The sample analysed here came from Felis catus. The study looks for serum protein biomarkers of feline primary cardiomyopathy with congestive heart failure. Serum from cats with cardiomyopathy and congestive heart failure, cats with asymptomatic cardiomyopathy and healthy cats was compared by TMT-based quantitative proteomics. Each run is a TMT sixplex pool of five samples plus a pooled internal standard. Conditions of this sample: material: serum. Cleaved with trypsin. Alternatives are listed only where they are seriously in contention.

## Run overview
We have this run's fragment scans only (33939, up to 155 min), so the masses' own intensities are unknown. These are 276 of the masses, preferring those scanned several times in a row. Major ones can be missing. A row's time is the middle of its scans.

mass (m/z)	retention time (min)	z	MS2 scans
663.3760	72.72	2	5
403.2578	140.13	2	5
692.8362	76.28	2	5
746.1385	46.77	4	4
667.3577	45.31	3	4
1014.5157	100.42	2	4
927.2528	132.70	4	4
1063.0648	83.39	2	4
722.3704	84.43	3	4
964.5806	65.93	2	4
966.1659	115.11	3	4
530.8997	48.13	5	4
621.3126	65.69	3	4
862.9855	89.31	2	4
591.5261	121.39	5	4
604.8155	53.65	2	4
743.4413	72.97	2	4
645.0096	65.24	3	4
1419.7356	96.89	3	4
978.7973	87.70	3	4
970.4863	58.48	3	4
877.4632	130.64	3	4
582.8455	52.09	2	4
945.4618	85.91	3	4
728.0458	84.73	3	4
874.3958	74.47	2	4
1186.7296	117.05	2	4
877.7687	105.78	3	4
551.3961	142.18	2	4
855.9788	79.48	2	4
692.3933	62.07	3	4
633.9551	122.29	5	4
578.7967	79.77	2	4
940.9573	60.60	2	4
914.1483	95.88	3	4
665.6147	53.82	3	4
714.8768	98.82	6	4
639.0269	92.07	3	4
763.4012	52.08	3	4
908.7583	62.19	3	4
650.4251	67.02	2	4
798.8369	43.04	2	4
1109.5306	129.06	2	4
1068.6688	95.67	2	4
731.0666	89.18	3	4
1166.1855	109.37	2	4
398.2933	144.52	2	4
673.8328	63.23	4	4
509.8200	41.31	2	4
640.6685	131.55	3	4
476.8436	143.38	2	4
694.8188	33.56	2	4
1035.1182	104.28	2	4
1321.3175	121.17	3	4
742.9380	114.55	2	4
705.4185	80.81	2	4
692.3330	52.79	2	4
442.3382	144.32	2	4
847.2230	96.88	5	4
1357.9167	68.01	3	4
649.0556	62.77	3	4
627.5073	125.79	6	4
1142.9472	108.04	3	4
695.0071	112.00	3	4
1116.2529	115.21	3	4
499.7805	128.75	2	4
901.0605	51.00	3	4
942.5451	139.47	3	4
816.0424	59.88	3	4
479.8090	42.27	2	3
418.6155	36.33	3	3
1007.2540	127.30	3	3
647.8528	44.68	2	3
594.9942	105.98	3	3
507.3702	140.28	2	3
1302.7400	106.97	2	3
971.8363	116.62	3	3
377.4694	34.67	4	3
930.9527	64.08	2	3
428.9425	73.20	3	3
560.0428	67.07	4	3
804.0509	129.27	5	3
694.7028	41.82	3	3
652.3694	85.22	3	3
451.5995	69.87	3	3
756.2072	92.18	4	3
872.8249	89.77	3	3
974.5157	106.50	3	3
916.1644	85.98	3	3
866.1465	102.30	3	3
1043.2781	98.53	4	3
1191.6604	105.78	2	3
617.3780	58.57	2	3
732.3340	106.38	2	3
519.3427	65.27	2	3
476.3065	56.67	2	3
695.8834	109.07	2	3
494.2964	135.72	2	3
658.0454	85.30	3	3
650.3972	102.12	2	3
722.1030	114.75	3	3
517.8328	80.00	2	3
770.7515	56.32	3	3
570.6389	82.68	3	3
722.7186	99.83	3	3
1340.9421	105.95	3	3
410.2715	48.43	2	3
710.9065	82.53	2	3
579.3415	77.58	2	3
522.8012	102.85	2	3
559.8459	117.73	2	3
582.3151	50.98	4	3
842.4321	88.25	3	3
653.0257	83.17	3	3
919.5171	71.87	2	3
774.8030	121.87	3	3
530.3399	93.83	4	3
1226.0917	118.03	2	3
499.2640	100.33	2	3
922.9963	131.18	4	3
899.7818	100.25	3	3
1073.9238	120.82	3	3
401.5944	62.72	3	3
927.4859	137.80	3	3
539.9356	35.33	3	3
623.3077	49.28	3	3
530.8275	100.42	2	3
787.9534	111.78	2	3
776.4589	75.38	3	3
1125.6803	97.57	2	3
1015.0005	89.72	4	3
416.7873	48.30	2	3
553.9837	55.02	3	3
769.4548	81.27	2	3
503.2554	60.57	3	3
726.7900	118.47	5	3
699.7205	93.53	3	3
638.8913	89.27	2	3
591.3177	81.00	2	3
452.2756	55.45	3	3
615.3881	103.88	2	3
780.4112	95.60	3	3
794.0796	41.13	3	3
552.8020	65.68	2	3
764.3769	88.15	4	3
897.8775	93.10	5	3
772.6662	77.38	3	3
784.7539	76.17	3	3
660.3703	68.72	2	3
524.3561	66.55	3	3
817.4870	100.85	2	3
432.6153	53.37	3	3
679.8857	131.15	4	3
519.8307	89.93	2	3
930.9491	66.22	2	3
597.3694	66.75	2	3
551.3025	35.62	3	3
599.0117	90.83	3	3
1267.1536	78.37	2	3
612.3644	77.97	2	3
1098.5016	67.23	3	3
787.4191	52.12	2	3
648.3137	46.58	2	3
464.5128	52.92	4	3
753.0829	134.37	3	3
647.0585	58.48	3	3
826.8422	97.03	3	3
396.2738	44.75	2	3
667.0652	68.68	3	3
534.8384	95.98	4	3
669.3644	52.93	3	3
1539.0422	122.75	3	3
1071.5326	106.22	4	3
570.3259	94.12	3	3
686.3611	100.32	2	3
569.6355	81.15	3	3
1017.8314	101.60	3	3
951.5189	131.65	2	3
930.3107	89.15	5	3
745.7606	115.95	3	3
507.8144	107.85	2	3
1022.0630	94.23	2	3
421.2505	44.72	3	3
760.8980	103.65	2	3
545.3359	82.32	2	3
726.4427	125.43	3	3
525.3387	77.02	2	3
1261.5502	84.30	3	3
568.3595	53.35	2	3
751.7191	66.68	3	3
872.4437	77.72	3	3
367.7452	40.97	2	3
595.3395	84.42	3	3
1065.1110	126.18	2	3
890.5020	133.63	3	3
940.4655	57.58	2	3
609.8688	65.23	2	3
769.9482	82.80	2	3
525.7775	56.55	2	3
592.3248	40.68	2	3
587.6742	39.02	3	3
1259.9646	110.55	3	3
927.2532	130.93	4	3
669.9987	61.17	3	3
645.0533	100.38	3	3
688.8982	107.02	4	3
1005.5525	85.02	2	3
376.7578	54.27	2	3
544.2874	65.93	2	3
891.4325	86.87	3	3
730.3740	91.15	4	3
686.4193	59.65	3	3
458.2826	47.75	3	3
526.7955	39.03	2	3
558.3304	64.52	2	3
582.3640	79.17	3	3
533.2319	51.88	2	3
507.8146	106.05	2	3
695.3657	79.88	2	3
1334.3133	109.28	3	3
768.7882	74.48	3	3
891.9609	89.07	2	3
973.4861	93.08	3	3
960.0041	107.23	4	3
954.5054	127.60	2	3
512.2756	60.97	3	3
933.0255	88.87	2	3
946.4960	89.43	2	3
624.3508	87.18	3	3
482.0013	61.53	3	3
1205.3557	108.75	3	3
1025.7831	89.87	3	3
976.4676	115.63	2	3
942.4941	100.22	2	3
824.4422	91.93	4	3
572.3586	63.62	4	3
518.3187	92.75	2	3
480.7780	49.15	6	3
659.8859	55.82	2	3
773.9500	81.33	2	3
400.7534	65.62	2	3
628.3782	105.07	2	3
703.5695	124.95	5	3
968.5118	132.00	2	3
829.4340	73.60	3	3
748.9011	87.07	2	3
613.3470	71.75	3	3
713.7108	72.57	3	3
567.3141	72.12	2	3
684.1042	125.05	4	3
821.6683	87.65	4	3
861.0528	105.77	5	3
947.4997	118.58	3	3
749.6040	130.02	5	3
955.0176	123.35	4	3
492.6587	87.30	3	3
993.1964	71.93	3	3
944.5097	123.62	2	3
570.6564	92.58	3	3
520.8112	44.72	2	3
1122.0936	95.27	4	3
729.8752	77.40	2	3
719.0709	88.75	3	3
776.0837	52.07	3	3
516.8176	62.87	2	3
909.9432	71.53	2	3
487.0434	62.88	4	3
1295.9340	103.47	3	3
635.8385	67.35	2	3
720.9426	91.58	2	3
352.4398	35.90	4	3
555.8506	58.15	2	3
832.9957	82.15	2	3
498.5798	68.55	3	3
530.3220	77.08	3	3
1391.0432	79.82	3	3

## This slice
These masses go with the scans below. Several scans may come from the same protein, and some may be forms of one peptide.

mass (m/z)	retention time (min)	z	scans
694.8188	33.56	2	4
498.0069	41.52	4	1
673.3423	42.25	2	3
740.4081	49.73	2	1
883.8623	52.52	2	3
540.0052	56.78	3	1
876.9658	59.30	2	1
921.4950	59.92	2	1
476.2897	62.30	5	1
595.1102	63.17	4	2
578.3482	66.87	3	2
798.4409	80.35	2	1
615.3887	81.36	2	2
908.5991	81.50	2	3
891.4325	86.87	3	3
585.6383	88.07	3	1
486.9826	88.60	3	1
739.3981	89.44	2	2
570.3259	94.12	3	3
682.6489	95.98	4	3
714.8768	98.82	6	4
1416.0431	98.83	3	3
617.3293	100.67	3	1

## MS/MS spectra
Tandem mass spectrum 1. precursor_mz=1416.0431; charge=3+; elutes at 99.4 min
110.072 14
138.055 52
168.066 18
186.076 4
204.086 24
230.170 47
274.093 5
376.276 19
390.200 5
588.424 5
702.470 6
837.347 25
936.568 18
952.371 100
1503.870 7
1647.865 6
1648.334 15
Peptide: [TMT6plex]-C[Carbamidomethyl]C[Carbamidomethyl]ATDDPPAC[Carbamidomethyl]YAHVFDEFK[TMT6plex]PLVEEPHNLVK[TMT6plex] (fairly high, 90%)
Explained peaks:
952.37: b6
230.17: cleaved tag
837.35: b5
376.28: y1
936.57: y6
110.07: immonium H
1503.87: y11
702.47: y4
1647.87: y24^2
588.42: y3
390.20: b1

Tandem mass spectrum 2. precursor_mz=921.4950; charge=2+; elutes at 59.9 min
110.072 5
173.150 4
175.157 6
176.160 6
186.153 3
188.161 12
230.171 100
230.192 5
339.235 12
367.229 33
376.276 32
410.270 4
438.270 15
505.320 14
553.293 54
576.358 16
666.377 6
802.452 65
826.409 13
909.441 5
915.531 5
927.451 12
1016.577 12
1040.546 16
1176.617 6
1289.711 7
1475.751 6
Peptide: [TMT6plex]-HADLC[Carbamidomethyl]TLPEAEK[TMT6plex] (high, 99%)
Explained peaks:
230.17: cleaved tag
802.45: y5
553.29: b3
367.23: b1
376.28: y1
1040.55: b7
576.36: y3
438.27: b2
505.32: y2
826.41: b5
339.24: a1
927.45: b6
1016.58: y7
1289.71: y9
1176.62: y8
1475.75: y11
666.38: b4
909.44: b6-H2O
915.53: y6
110.07: immonium H
410.27: a2

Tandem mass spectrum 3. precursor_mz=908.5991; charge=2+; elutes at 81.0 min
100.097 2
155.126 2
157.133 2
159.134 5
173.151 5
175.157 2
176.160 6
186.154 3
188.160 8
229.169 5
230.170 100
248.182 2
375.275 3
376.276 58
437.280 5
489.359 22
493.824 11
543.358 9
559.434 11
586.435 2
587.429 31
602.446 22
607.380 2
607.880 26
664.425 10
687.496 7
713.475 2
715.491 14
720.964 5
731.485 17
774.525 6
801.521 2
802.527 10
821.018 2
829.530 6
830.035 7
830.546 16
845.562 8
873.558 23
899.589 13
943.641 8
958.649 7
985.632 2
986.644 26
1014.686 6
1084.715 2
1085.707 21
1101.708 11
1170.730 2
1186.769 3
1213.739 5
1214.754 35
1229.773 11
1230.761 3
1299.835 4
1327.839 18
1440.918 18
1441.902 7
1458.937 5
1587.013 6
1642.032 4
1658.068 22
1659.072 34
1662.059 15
Peptide: [TMT6plex]-K[TMT6plex]QSALVELLK[TMT6plex] (high, 99%)
Explained peaks:
230.17: cleaved tag
376.28: y1
1214.75: b7
587.43: b1
607.88: b7^2
986.64: b5
873.56: b4
489.36: y2
602.45: y3
1085.71: b6
1440.92: b9
1327.84: b8
731.49: y4
715.49: b2
899.59: prec-H2O^2
493.82: b5^2
1229.77: y9
1101.71: y8
559.43: a1
664.43: b8^2
802.53: b3
543.36: b6^2
943.64: y6
845.56: a4
958.65: a5
687.50: a2
1014.69: y7
774.53: a3
720.96: b9^2
1299.84: a8
713.48: y4-H2O

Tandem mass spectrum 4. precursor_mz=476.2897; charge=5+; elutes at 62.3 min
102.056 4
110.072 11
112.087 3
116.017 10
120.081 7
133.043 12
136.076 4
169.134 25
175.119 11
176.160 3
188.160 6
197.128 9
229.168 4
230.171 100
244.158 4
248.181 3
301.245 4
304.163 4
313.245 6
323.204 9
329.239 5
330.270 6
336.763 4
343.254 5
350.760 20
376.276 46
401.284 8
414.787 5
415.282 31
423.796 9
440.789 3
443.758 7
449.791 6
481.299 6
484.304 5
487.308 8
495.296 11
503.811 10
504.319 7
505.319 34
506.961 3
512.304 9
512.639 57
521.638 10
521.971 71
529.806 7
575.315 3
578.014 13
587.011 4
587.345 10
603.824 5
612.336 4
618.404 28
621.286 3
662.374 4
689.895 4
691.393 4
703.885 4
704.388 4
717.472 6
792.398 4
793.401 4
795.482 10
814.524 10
Peptide: [TMT6plex]-LK[TMT6plex]EC[Carbamidomethyl]C[Carbamidomethyl]GK[TMT6plex]PVLEK[TMT6plex] (high, 99%)
Explained peaks:
230.17: cleaved tag
521.97: b7^3
376.28: y1
505.32: y2
415.28: b3^2
618.40: y3
350.76: b2^2
133.04: immonium C(cam)
495.30: b4^2
587.35: b9^3
814.52: y5
487.31: y2-H2O
717.47: y4
603.82: b6^2
343.25: b1
244.16: y2-H2O^2
102.06: immonium E
575.32: b5^2

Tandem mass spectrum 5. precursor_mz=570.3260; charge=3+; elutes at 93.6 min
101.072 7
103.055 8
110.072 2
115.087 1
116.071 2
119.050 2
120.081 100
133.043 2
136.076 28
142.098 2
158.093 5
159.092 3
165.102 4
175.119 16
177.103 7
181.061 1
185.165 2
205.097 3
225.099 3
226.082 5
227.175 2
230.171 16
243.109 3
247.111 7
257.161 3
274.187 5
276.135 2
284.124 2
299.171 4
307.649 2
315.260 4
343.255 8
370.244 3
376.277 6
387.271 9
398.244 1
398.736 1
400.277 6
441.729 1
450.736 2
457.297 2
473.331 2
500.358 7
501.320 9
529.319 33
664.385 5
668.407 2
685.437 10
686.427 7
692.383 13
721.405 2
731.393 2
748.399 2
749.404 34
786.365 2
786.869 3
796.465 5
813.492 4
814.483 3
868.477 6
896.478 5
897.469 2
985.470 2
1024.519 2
Peptide: [TMT6plex]-LGEYGFQNALLVR (low, 50%); or [TMT6plex]-LGEYGFQNALIVR (low, 50%)
The I/L forms fit the peaks equally well.
Explained peaks (top candidate):
120.08: immonium F
749.40: b5
529.32: b3
136.08: immonium Y
175.12: y1
230.17: cleaved tag
692.38: b4
685.44: y6
501.32: a3
387.27: y3
343.26: b1
177.10: GF-CO internal
500.36: y4
101.07: immonium Q
868.48: a6
400.28: b2
796.47: y7-NH3
664.39: a4
896.48: b6
274.19: y2
158.09: y1-NH3
813.49: y7
315.26: a1
299.17: NAL internal
257.16: y2-NH3
205.10: GF internal
243.11: QN internal
370.24: y3-NH3
668.41: y6-NH3
721.41: a5
731.39: b5-H2O
276.14: FQ internal
227.18: LL internal
1024.52: b7
398.74: y7-NH3^2

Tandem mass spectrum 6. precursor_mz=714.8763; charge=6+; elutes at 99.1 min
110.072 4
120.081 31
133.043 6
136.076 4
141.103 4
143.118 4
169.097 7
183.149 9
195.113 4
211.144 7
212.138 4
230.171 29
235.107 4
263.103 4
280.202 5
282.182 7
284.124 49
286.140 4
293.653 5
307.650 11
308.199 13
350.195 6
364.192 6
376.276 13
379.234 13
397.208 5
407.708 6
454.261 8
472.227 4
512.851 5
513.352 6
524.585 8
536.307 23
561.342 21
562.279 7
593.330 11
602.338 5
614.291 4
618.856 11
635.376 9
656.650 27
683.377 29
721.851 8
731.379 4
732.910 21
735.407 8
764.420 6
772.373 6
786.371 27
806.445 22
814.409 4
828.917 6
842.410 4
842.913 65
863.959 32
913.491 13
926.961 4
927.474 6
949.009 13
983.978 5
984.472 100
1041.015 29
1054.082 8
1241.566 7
Peptide: [TMT6plex]-SHC[Carbamidomethyl]ISEVERDELPADLPPLAVDFVEDK[TMT6plex]EVC[Carbamidomethyl]K[TMT6plex] (high, 99%)
Explained peaks:
984.47: b15^2
842.91: b12^2
284.12: PAD internal
863.96: y10^2
120.08: immonium F
230.17: cleaved tag
683.38: y7^2
1041.02: b16^2
786.37: b11^2
656.65: b15^3
536.31: y2
806.45: y9^2
561.34: y5^2
732.91: y8^2
376.28: y1
308.20: LPP internal
379.23: PPLA internal
949.01: y12^2
913.49: y11^2
307.65: b3^2
618.86: y6^2
593.33: PPLAVD internal
183.15: LP-CO internal
635.38: y3
735.41: y15^3
524.59: b11^3
454.26: b2
721.85: b10^2
1054.08: y14^2
562.28: b12^3
211.14: LP internal
169.10: PA internal
282.18: LPA internal
364.19: b4^2
133.04: immonium C(cam)
764.42: y4
407.71: b5^2
397.21: LPAD internal
602.34: EDK[TMT6plex] internal
472.23: b6^2
110.07: immonium H
286.14: AVD internal
195.11: PP internal
926.96: b14^2
614.29: b3
235.11: DF-CO internal
141.10: PA-CO internal
814.41: b5
731.38: EDK[TMT6plex]E internal
263.10: DF internal

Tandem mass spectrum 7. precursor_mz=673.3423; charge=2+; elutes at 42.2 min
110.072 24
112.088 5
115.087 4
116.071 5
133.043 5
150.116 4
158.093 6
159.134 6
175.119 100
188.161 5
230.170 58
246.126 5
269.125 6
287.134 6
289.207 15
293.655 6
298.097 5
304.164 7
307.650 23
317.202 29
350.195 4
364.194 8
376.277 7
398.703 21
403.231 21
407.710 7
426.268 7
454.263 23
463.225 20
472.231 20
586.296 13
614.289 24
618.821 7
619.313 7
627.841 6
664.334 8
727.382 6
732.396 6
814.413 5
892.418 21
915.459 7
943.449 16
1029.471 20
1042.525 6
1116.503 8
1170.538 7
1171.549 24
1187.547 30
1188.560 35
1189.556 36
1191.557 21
Relative to scan 6, the neutral mass is about 2938.54 Da lighter. Shared peaks include scan 6's b2, b3, b4^2, b5, b5^2 and b6^2.
Peptide: [TMT6plex]-SHC[Carbamidomethyl]ISEVER (high, 99%)
Explained peaks:
175.12: y1
230.17: cleaved tag
317.20: b1
110.07: immonium H
614.29: b3
1171.55: b8
454.26: b2
892.42: y7
403.23: y3
398.70: b5-H2O^2
463.23: b6-H2O^2
472.23: b6^2
1029.47: y8
943.45: b6
289.21: a1
586.30: a3
664.33: prec-H2O^2
364.19: b4^2
619.31: y5
407.71: b5^2
304.16: y2
426.27: a2
915.46: a6
158.09: y1-NH3
287.13: y2-NH3
727.38: b4
732.40: y6
1042.53: b7
298.10: HC[Carbamidomethyl] internal
112.09: immonium R-NH3
814.41: b5
133.04: immonium C(cam)

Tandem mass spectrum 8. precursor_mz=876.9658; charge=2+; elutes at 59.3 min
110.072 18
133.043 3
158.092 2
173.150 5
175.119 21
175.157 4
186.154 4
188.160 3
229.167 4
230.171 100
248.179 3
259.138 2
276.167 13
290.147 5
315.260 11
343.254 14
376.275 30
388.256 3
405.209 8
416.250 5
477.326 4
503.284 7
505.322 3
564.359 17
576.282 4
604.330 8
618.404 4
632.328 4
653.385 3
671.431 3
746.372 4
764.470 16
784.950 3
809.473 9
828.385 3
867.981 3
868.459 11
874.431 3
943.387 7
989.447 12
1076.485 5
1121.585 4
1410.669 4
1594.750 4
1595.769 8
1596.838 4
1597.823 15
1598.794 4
Peptide: [TMT6plex]-IC[Carbamidomethyl]ENQDSISTK[TMT6plex] (high, 99%)
Explained peaks:
230.17: cleaved tag
376.28: y1
564.36: y3
764.47: y5
343.25: b1
989.45: b6
315.26: a1
868.46: prec-NH3^2
604.33: a3
503.28: b2
1076.49: b7
477.33: y2
632.33: b3
1410.67: y10
746.37: b4
1121.59: y8
133.04: immonium C(cam)
874.43: b5

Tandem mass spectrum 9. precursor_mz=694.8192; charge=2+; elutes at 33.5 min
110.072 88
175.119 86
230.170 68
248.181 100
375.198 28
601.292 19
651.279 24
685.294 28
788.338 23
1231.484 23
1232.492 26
Peptide: [TMT6plex]-C[Carbamidomethyl]C[Carbamidomethyl]THPEAER (fairly high, 85%)
Explained peaks:
110.07: immonium H
175.12: y1
230.17: cleaved tag
375.20: y3
651.28: b3
788.34: b4
601.29: y5

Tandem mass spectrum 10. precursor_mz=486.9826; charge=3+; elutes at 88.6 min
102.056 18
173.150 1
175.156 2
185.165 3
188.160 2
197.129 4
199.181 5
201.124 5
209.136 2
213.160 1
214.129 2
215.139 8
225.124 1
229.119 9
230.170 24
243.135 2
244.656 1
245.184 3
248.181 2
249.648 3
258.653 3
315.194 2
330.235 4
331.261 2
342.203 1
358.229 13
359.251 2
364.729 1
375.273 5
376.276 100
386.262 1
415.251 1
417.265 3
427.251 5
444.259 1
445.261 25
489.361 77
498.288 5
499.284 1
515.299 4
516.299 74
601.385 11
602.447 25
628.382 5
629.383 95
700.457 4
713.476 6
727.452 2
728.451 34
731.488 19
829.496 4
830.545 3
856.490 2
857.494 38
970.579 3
Against scan 3, this peptide measures about 357.26 Da lighter. The peaks in common include scan 3's y1, y2, y3 and y4. Shifted by that mass: that scan's b2 to 358.23 (b1 here), b3 to 445.26 (b2 here), b4 to 516.30 (b3 here), b5 to 629.38 (b4 here), b6 to 728.45 (b5 here).
Peptide: [TMT6plex]-QSALVELLK[TMT6plex] (high, 99%)
Explained peaks:
376.28: y1
629.38: b4
489.36: y2
516.30: b3
857.49: b6
728.45: b5
602.45: y3
445.26: b2
230.17: cleaved tag
731.49: y4
102.06: immonium E
358.23: b1
601.39: a4
229.12: VE internal
215.14: EL-CO internal
713.48: y4-H2O
498.29: b3-H2O
427.25: b2-H2O
201.12: VE-CO internal
829.50: a6
700.46: a5
330.24: a1
970.58: b7
417.27: a2
245.18: y2^2
185.17: LV-CO internal
359.25: y1-NH3
243.14: EL internal
213.16: LV internal
342.20: LVE internal
225.12: EL-H2O internal

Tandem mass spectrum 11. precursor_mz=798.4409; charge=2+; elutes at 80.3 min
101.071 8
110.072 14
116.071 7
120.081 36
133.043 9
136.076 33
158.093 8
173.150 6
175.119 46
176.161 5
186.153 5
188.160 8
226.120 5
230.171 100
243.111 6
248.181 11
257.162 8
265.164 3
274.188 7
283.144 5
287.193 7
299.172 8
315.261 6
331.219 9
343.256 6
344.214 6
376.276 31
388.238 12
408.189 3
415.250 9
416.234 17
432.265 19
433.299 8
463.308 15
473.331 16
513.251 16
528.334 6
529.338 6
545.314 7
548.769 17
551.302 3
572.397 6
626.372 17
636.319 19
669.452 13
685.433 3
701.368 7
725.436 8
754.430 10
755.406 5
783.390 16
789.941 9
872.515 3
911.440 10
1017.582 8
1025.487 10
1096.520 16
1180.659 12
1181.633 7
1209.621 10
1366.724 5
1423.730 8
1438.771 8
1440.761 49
Peptide: [TMT6plex]-GEYGFQNALLVR (low, 50%); or [TMT6plex]-GEYGFQNALIVR (low, 50%)
The I/L forms fit the peaks equally well.
Explained peaks (top candidate):
230.17: cleaved tag
175.12: y1
120.08: immonium F
136.08: immonium Y
636.32: b4
416.23: b2
1096.52: b8
783.39: b5
388.24: a2
1180.66: y10
1209.62: b9
911.44: b6
1025.49: b7
789.94: prec-NH3^2
101.07: immonium Q
299.17: NAL internal
158.09: y1-NH3
257.16: y2-NH3
1017.58: y9
287.19: b1
274.19: y2
685.43: y6
551.30: a3

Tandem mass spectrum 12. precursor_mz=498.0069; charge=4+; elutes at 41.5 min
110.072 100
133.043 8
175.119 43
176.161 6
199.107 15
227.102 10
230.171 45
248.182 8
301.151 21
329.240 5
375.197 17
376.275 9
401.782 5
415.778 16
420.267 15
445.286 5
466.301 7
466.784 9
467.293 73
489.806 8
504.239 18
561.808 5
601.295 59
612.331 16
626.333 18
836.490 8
Compared with scan 9, the neutral mass is about 600.37 Da heavier. Recurring here: scan 9's y1, y3 and y5.
Peptide: [TMT6plex]-VGSK[TMT6plex]C[Carbamidomethyl]C[Carbamidomethyl]THPEAER (high, 99%)
Explained peaks:
110.07: immonium H
601.30: y5
230.17: cleaved tag
175.12: y1
301.15: y5^2
626.33: b7^2
504.24: y4
375.20: y3
415.78: b4^2
199.11: PE-CO internal
227.10: PE internal
133.04: immonium C(cam)
329.24: b1

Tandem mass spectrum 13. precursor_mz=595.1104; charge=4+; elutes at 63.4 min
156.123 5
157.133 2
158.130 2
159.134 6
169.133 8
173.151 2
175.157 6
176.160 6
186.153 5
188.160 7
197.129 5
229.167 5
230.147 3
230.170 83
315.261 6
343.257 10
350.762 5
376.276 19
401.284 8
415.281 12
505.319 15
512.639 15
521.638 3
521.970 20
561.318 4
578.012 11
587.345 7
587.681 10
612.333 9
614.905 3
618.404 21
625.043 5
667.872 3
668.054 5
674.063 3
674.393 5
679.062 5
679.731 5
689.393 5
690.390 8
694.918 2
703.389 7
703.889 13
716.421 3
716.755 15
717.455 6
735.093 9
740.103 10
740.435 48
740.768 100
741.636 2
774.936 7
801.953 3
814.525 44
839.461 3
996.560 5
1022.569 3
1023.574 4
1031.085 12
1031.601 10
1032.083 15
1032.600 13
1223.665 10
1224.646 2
Same neutral mass as scan 4, in a different charge state. Recurring here: that scan's b2^2, b3^2, b7^3, b9^3, y1, y2, y3 and y5.
Peptide: [TMT6plex]-LK[TMT6plex]EC[Carbamidomethyl]C[Carbamidomethyl]GK[TMT6plex]PVLEK[TMT6plex] (high, 99%)
Explained peaks:
230.17: cleaved tag
814.53: y5
618.40: y3
521.97: b7^3
376.28: y1
505.32: y2
415.28: b3^2
343.26: b1
587.68: b9^3 M+1
587.35: b9^3
774.94: y9^2
315.26: a1
350.76: b2^2
668.05: b11^3
625.04: b10^3
679.06: y11^3
614.91: y7^2
839.46: y10^2
694.92: y8^2

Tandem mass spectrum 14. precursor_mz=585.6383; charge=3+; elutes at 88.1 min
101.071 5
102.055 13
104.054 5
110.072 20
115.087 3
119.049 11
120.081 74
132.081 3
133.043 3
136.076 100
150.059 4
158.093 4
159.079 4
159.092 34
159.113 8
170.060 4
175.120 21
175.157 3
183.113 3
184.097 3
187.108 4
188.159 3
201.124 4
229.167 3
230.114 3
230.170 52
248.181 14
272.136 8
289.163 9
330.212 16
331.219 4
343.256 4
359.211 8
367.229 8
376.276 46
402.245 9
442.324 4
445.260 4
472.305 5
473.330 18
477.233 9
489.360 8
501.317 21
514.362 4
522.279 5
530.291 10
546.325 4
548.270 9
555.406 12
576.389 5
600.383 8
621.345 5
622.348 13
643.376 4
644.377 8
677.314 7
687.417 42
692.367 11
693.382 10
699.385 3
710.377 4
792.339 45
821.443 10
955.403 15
Peptide: [TMT6plex]-SC[Carbamidomethyl]AEDYLSVVLNR (high, 99%)
Explained peaks:
136.08: immonium Y
230.17: cleaved tag
792.34: b5
687.42: y6
501.32: y4
175.12: y1
955.40: b6
102.06: immonium E
402.25: y3
477.23: b2
289.16: y2
548.27: b3
272.14: y2-NH3
600.38: y5
677.31: b4
158.09: y1-NH3
133.04: immonium C(cam)

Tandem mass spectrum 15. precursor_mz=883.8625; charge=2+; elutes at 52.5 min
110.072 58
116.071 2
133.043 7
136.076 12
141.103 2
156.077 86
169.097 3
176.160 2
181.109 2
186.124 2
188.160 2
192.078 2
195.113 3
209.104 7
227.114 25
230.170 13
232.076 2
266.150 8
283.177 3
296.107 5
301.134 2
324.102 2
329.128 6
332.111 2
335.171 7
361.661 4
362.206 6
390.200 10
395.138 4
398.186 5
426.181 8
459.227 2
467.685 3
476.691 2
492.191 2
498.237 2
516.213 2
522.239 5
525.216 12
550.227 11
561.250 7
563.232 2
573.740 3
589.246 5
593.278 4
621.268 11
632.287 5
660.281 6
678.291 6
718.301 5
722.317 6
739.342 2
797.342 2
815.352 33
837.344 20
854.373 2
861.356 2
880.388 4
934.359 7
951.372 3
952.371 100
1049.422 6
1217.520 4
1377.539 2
Relative to scan 1, this peptide measures about 2479.40 Da lighter. Shared peaks include that scan's b1, b5 and b6.
Peptide: [TMT6plex]-C[Carbamidomethyl]C[Carbamidomethyl]ATDDPPAC[Carbamidomethyl]YAH (high, 99%)
Explained peaks:
952.37: b6
156.08: y1
110.07: immonium H
815.35: y7
227.11: y2
837.34: b5
230.17: cleaved tag
136.08: immonium Y
621.27: b3
550.23: b2
390.20: b1
266.15: PPA internal
426.18: PPAC[Carbamidomethyl] internal
934.36: b6-H2O
133.04: immonium C(cam)
209.10: y2-H2O
722.32: b4
362.21: a1
329.13: PAC[Carbamidomethyl] internal
660.28: PPAC[Carbamidomethyl]YA internal
1049.42: b7
589.25: PPAC[Carbamidomethyl]Y internal
522.24: a2
296.11: C[Carbamidomethyl]Y-CO internal
718.30: y6
395.14: AC[Carbamidomethyl]Y internal
1217.52: b9
593.28: a3
169.10: PA internal
195.11: PP internal
324.10: C[Carbamidomethyl]Y internal
1377.54: b10
492.19: PAC[Carbamidomethyl]Y internal
232.08: C[Carbamidomethyl]A internal
332.11: TDD internal
141.10: PA-CO internal
563.23: PAC[Carbamidomethyl]YA internal

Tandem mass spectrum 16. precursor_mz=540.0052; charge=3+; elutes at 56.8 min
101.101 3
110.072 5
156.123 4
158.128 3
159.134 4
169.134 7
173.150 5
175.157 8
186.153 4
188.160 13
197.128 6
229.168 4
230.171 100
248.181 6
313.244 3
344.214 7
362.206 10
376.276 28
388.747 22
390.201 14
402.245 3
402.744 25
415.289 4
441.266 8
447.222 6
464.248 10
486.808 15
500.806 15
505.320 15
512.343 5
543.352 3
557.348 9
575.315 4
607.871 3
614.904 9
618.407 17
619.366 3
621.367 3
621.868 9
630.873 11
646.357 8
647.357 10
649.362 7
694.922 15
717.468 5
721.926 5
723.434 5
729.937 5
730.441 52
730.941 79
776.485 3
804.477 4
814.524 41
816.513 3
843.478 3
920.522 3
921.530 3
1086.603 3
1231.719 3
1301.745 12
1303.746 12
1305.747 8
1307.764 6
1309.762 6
Against scan 4, the neutral mass is about 759.42 Da lighter. Recurring here: scan 4's y1, y2, y3, y4 and y5.
Peptide: [TMT6plex]-C[Carbamidomethyl]GK[TMT6plex]PVLEK[TMT6plex] (high, 99%)
Explained peaks:
230.17: cleaved tag
814.52: y5
376.28: y1
402.74: b3^2
618.41: y3
500.81: b5^2
505.32: y2
390.20: b1
362.21: a1
557.35: b6^2
621.87: b7^2
614.90: y7^2
447.22: b2
512.34: GK[TMT6plex]P internal
717.47: y4
804.48: b3
776.49: a3

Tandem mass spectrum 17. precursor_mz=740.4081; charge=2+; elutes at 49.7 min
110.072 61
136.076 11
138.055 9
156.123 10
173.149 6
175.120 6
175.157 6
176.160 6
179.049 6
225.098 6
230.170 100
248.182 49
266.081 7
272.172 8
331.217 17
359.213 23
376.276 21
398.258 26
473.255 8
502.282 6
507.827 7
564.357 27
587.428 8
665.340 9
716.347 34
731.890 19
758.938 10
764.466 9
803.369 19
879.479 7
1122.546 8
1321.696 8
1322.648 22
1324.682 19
Against scan 8, this peptide measures about 273.12 Da lighter. Shared peaks include that scan's y1, y3 and y5. Moved by the same mass: scan 8's b3 to 359.21 (b1 here), b4 to 473.26 (b2 here), b6 to 716.35 (b4 here), b7 to 803.37 (b5 here).
Peptide: [TMT6plex]-ENQDSISTK[TMT6plex] (high, 99%)
Explained peaks:
230.17: cleaved tag
716.35: b4
564.36: y3
359.21: b1
376.28: y1
803.37: b5
731.89: prec-NH3^2
331.22: a1
764.47: y5
473.26: b2

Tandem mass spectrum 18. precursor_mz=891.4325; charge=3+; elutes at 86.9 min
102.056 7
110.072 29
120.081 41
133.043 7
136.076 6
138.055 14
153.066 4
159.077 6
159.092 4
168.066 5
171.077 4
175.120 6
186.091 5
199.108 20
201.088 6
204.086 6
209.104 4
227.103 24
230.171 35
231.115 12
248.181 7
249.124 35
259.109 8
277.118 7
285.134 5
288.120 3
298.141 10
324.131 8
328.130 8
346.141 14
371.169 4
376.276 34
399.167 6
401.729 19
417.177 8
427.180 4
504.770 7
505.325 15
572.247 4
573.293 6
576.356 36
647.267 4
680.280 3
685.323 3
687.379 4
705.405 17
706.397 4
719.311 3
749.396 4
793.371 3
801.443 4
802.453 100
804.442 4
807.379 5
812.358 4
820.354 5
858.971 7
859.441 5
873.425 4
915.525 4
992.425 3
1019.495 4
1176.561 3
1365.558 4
Compared with scan 2, this peptide measures about 830.30 Da heavier. Shared peaks include scan 2's y1, y3 and y5.
Peptide: EFSAETFTFHADLC[Carbamidomethyl]TLPEAEK[TMT6plex] (fairly high, 90%)
Explained peaks:
802.45: y5
120.08: immonium F
576.36: y3
249.12: a2
230.17: cleaved tag
376.28: y1
110.07: immonium H
227.10: PE internal
199.11: PE-CO internal
401.73: y5^2
705.41: y4
346.14: b3-H2O
298.14: PEA internal
259.11: b2-H2O
324.13: HAD internal
417.18: b4-H2O
133.04: immonium C(cam)
102.06: a1
277.12: b2
159.08: SA internal
201.09: AE internal
285.13: FH internal
209.10: HA internal
427.18: PEAE internal
647.27: b6-H2O
288.12: SAE internal

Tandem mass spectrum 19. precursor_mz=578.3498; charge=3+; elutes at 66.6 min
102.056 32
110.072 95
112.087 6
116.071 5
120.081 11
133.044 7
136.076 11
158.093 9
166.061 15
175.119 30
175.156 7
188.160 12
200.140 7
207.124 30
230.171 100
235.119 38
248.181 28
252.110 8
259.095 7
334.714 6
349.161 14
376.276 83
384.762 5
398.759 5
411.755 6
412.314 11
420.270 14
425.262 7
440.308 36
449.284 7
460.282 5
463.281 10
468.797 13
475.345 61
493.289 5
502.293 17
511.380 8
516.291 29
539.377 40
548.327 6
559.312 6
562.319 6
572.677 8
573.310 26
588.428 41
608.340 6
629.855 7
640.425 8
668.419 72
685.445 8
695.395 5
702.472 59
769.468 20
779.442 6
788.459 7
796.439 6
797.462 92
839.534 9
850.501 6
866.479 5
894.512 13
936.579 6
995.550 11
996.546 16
Against scan 1, the neutral mass is about 2513.08 Da lighter. The peaks in common include scan 1's y1, y3, y4 and y6.
Peptide: [TMT6plex]-PLVEEPHNLVK[TMT6plex] (high, 99%)
Explained peaks:
230.17: cleaved tag
110.07: immonium H
797.46: b5
376.28: y1
668.42: b4
475.35: y2
702.47: y4
588.43: y3
539.38: b3
235.12: PH internal
440.31: b2
102.06: immonium E
207.12: PH-CO internal
516.29: b7^2
573.31: b8^2
769.47: a5
420.27: y5^2
349.16: PHN internal
468.80: y6^2
894.51: b6
412.31: a2
839.53: y5
252.11: HN internal
685.45: y4-NH3
511.38: a3
640.43: a4
572.68: prec-NH3^3
629.86: b9^2
259.10: EE internal
411.76: y5-NH3^2
936.58: y6
695.40: y10-NH3^2
460.28: y6-NH3^2

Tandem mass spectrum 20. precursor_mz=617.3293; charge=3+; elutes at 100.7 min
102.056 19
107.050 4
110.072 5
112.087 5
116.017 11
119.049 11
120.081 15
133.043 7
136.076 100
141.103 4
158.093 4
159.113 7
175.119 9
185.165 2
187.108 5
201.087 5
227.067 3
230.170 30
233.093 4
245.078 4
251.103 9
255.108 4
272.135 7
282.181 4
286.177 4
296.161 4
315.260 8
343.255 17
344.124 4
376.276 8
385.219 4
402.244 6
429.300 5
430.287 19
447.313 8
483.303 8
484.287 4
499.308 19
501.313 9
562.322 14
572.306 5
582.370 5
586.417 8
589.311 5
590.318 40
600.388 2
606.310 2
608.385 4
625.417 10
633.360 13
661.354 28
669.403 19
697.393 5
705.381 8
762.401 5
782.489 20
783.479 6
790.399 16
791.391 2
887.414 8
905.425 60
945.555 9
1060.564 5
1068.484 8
Against scan 14, the neutral mass is about 95.07 Da heavier. Shared peaks include scan 14's y1, y3, y4 and y5. Moved by the same mass: scan 14's y6 to 782.49 (y7 here).
Peptide: [TMT6plex]-LSC[Carbamidomethyl]AEDYLS[Dehydrated]VVLNR (fairly high, 85%)
Explained peaks:
136.08: immonium Y
905.43: b6
590.32: b3
230.17: cleaved tag
661.35: b4
782.49: y7
430.29: b2
669.40: y6
102.06: immonium E
343.26: b1
790.40: b5
562.32: a3
633.36: a4
501.31: y4
945.56: y8
175.12: y1
315.26: a1
483.30: y4-H2O
1068.48: b7
887.41: b6-H2O
133.04: immonium C(cam)
272.14: y2-NH3
402.24: y3
762.40: a5
112.09: immonium R-NH3
572.31: b3-H2O
201.09: AE internal
245.08: ED internal
385.22: y3-NH3
158.09: y1-NH3
282.18: LS[Dehydrated]V internal
484.29: y4-NH3
227.07: ED-H2O internal
600.39: y5

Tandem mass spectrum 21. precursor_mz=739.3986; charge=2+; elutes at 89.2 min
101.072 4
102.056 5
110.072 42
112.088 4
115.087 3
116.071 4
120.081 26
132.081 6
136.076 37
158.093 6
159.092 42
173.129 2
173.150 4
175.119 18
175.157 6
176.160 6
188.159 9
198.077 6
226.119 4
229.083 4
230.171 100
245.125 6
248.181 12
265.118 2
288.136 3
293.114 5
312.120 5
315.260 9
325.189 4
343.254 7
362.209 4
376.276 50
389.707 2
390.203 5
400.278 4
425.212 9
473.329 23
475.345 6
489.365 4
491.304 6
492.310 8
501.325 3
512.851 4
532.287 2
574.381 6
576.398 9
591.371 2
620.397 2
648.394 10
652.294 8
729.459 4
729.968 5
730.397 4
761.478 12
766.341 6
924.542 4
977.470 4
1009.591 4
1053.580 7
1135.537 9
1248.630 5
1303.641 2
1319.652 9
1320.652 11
Peptide: [TMT6plex]-LGTFLYEYSR (high, 99%)
Explained peaks:
230.17: cleaved tag
136.08: immonium Y
120.08: immonium F
473.33: a3
175.12: y1
761.48: b5
648.39: b4
1135.54: y9
425.21: y3
315.26: a1
343.25: b1
1053.58: b7
158.09: y1-NH3
245.13: y2-NH3
102.06: immonium E
400.28: b2
112.09: immonium R-NH3
924.54: b6
730.40: prec-H2O^2
362.21: TFL internal
977.47: y7
501.33: b3
620.40: a4

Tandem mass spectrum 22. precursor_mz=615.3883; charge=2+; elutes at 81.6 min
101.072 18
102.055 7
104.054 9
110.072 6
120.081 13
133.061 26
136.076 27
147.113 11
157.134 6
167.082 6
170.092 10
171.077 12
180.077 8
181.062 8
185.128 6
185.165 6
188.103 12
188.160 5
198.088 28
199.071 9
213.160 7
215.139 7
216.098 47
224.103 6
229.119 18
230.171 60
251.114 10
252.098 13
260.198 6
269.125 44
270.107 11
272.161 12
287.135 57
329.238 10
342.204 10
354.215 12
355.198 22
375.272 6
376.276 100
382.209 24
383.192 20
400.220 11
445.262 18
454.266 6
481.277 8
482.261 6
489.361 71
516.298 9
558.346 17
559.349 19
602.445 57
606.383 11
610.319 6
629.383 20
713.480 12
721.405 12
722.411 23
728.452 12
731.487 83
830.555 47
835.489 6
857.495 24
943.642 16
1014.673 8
Against scan 10, this peptide measures about 229.16 Da lighter. Shared peaks include that scan's y1, y2, y3 and y4. Shifted by that mass: scan 10's b2 to 216.10, b3 to 287.14, b4 to 400.22.
Peptide: QSALVELLK[TMT6plex] (high, 99%)
Explained peaks:
376.28: y1
731.49: y4
489.36: y2
230.17: cleaved tag
602.45: y3
287.14: b3
216.10: b2
830.56: y5
269.13: b3-H2O
198.09: b2-H2O
382.21: b4-H2O
383.19: b4-NH3
101.07: a1
229.12: VE internal
943.64: y6
713.48: y4-H2O
188.10: a2
272.16: SAL internal
400.22: b4
270.11: b3-NH3
606.38: prec-H2O^2
342.20: LVE internal
199.07: b2-NH3
1014.67: y7
481.28: b5-H2O
213.16: LV internal
102.06: immonium E
157.13: AL-CO internal
610.32: b6-H2O
482.26: b5-NH3
185.17: LV-CO internal
185.13: AL internal

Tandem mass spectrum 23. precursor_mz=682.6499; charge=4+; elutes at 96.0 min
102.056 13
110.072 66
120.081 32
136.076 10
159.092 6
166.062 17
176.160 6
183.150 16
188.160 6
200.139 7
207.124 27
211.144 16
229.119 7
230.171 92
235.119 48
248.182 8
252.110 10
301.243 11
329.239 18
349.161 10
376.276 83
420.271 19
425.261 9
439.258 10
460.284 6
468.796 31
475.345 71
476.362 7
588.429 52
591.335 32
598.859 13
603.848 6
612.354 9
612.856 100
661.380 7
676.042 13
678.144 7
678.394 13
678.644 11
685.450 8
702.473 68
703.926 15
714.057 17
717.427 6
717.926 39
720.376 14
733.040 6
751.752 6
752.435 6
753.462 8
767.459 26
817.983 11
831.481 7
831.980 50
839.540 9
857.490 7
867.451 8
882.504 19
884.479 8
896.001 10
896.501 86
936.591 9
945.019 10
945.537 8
Compared with scan 19, this peptide measures about 994.54 Da heavier. Shared peaks include scan 19's y1, y2, y3, y4, y5, y5^2, y6 and y6^2.
Peptide: [TMT6plex]-VFDEFK[TMT6plex]PLVEEPHNLVK[TMT6plex] (high, 99%)
Explained peaks:
612.86: b6^2
230.17: cleaved tag
896.50: b11^2
376.28: y1
475.35: y2
702.47: y4
110.07: immonium H
588.43: y3
831.98: b10^2
235.12: PH internal
717.93: b8^2
591.34: b3
120.08: immonium F
468.80: y6^2
207.12: PH-CO internal
767.46: b9^2
420.27: y5^2
329.24: b1
714.06: b14^3
211.14: PL internal
183.15: PL-CO internal
720.38: b4
678.39: prec-NH3^4
102.06: immonium E
676.04: b13^3
678.64: prec-NH3^4 M+1
301.24: a1
349.16: PHN internal
252.11: HN internal
439.26: PLVE internal
839.54: y5
936.59: y6
685.45: y4-NH3
867.45: b5
678.14: prec-H2O^4
661.38: b7^2
229.12: VE internal
460.28: y6-NH3^2
751.75: b15^3
752.44: y11^2
603.85: b6-H2O^2

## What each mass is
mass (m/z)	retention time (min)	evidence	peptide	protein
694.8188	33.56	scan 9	[TMT6plex]-C[Carbamidomethyl]C[Carbamidomethyl]THPEAER	ALB
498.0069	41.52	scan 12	[TMT6plex]-VGSK[TMT6plex]C[Carbamidomethyl]C[Carbamidomethyl]THPEAER	ALB
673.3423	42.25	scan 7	[TMT6plex]-SHC[Carbamidomethyl]ISEVER	ALB
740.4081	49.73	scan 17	[TMT6plex]-ENQDSISTK[TMT6plex]	ALB
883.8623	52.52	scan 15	[TMT6plex]-C[Carbamidomethyl]C[Carbamidomethyl]ATDDPPAC[Carbamidomethyl]YAH	ALB
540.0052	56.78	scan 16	[TMT6plex]-C[Carbamidomethyl]GK[TMT6plex]PVLEK[TMT6plex]	ALB
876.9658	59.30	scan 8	[TMT6plex]-IC[Carbamidomethyl]ENQDSISTK[TMT6plex]	ALB
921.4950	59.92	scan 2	[TMT6plex]-HADLC[Carbamidomethyl]TLPEAEK[TMT6plex]	ALB
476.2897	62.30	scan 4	[TMT6plex]-LK[TMT6plex]EC[Carbamidomethyl]C[Carbamidomethyl]GK[TMT6plex]PVLEK[TMT6plex]	ALB
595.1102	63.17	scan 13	[TMT6plex]-LK[TMT6plex]EC[Carbamidomethyl]C[Carbamidomethyl]GK[TMT6plex]PVLEK[TMT6plex]	ALB
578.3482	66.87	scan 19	[TMT6plex]-PLVEEPHNLVK[TMT6plex]	ALB
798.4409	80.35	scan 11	[TMT6plex]-GEYGFQNALLVR (I or L uncertain)	ALB
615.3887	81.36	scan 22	QSALVELLK[TMT6plex]	ALB
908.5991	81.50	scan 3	[TMT6plex]-K[TMT6plex]QSALVELLK[TMT6plex]	ALB
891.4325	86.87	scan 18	EFSAETFTFHADLC[Carbamidomethyl]TLPEAEK[TMT6plex]	ALB
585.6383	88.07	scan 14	[TMT6plex]-SC[Carbamidomethyl]AEDYLSVVLNR	ALB
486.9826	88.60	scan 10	[TMT6plex]-QSALVELLK[TMT6plex]	ALB
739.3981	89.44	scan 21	[TMT6plex]-LGTFLYEYSR	ALB
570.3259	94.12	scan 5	[TMT6plex]-LGEYGFQNALLVR (I or L uncertain)	ALB
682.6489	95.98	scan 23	[TMT6plex]-VFDEFK[TMT6plex]PLVEEPHNLVK[TMT6plex]	ALB
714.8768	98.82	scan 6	[TMT6plex]-SHC[Carbamidomethyl]ISEVERDELPADLPPLAVDFVEDK[TMT6plex]EVC[Carbamidomethyl]K[TMT6plex]	ALB
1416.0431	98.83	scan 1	[TMT6plex]-C[Carbamidomethyl]C[Carbamidomethyl]ATDDPPAC[Carbamidomethyl]YAHVFDEFK[TMT6plex]PLVEEPHNLVK[TMT6plex]	ALB
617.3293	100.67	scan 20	[TMT6plex]-LSC[Carbamidomethyl]AEDYLS[Dehydrated]VVLNR	ALB

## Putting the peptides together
- Scans 1, 2, 3, 4, 5, 6, 7, 8, 9, 10, 11, 12, 13, 14, 15, 16, 17, 18, 19, 20, 21, 22 and 23: 21 peptides of Albumin (ALB, P49064). These scans cover residues 288-341, 351-360, 384-413, 422-434, 457-483, 525-545 and 549-558 of its 608 residues.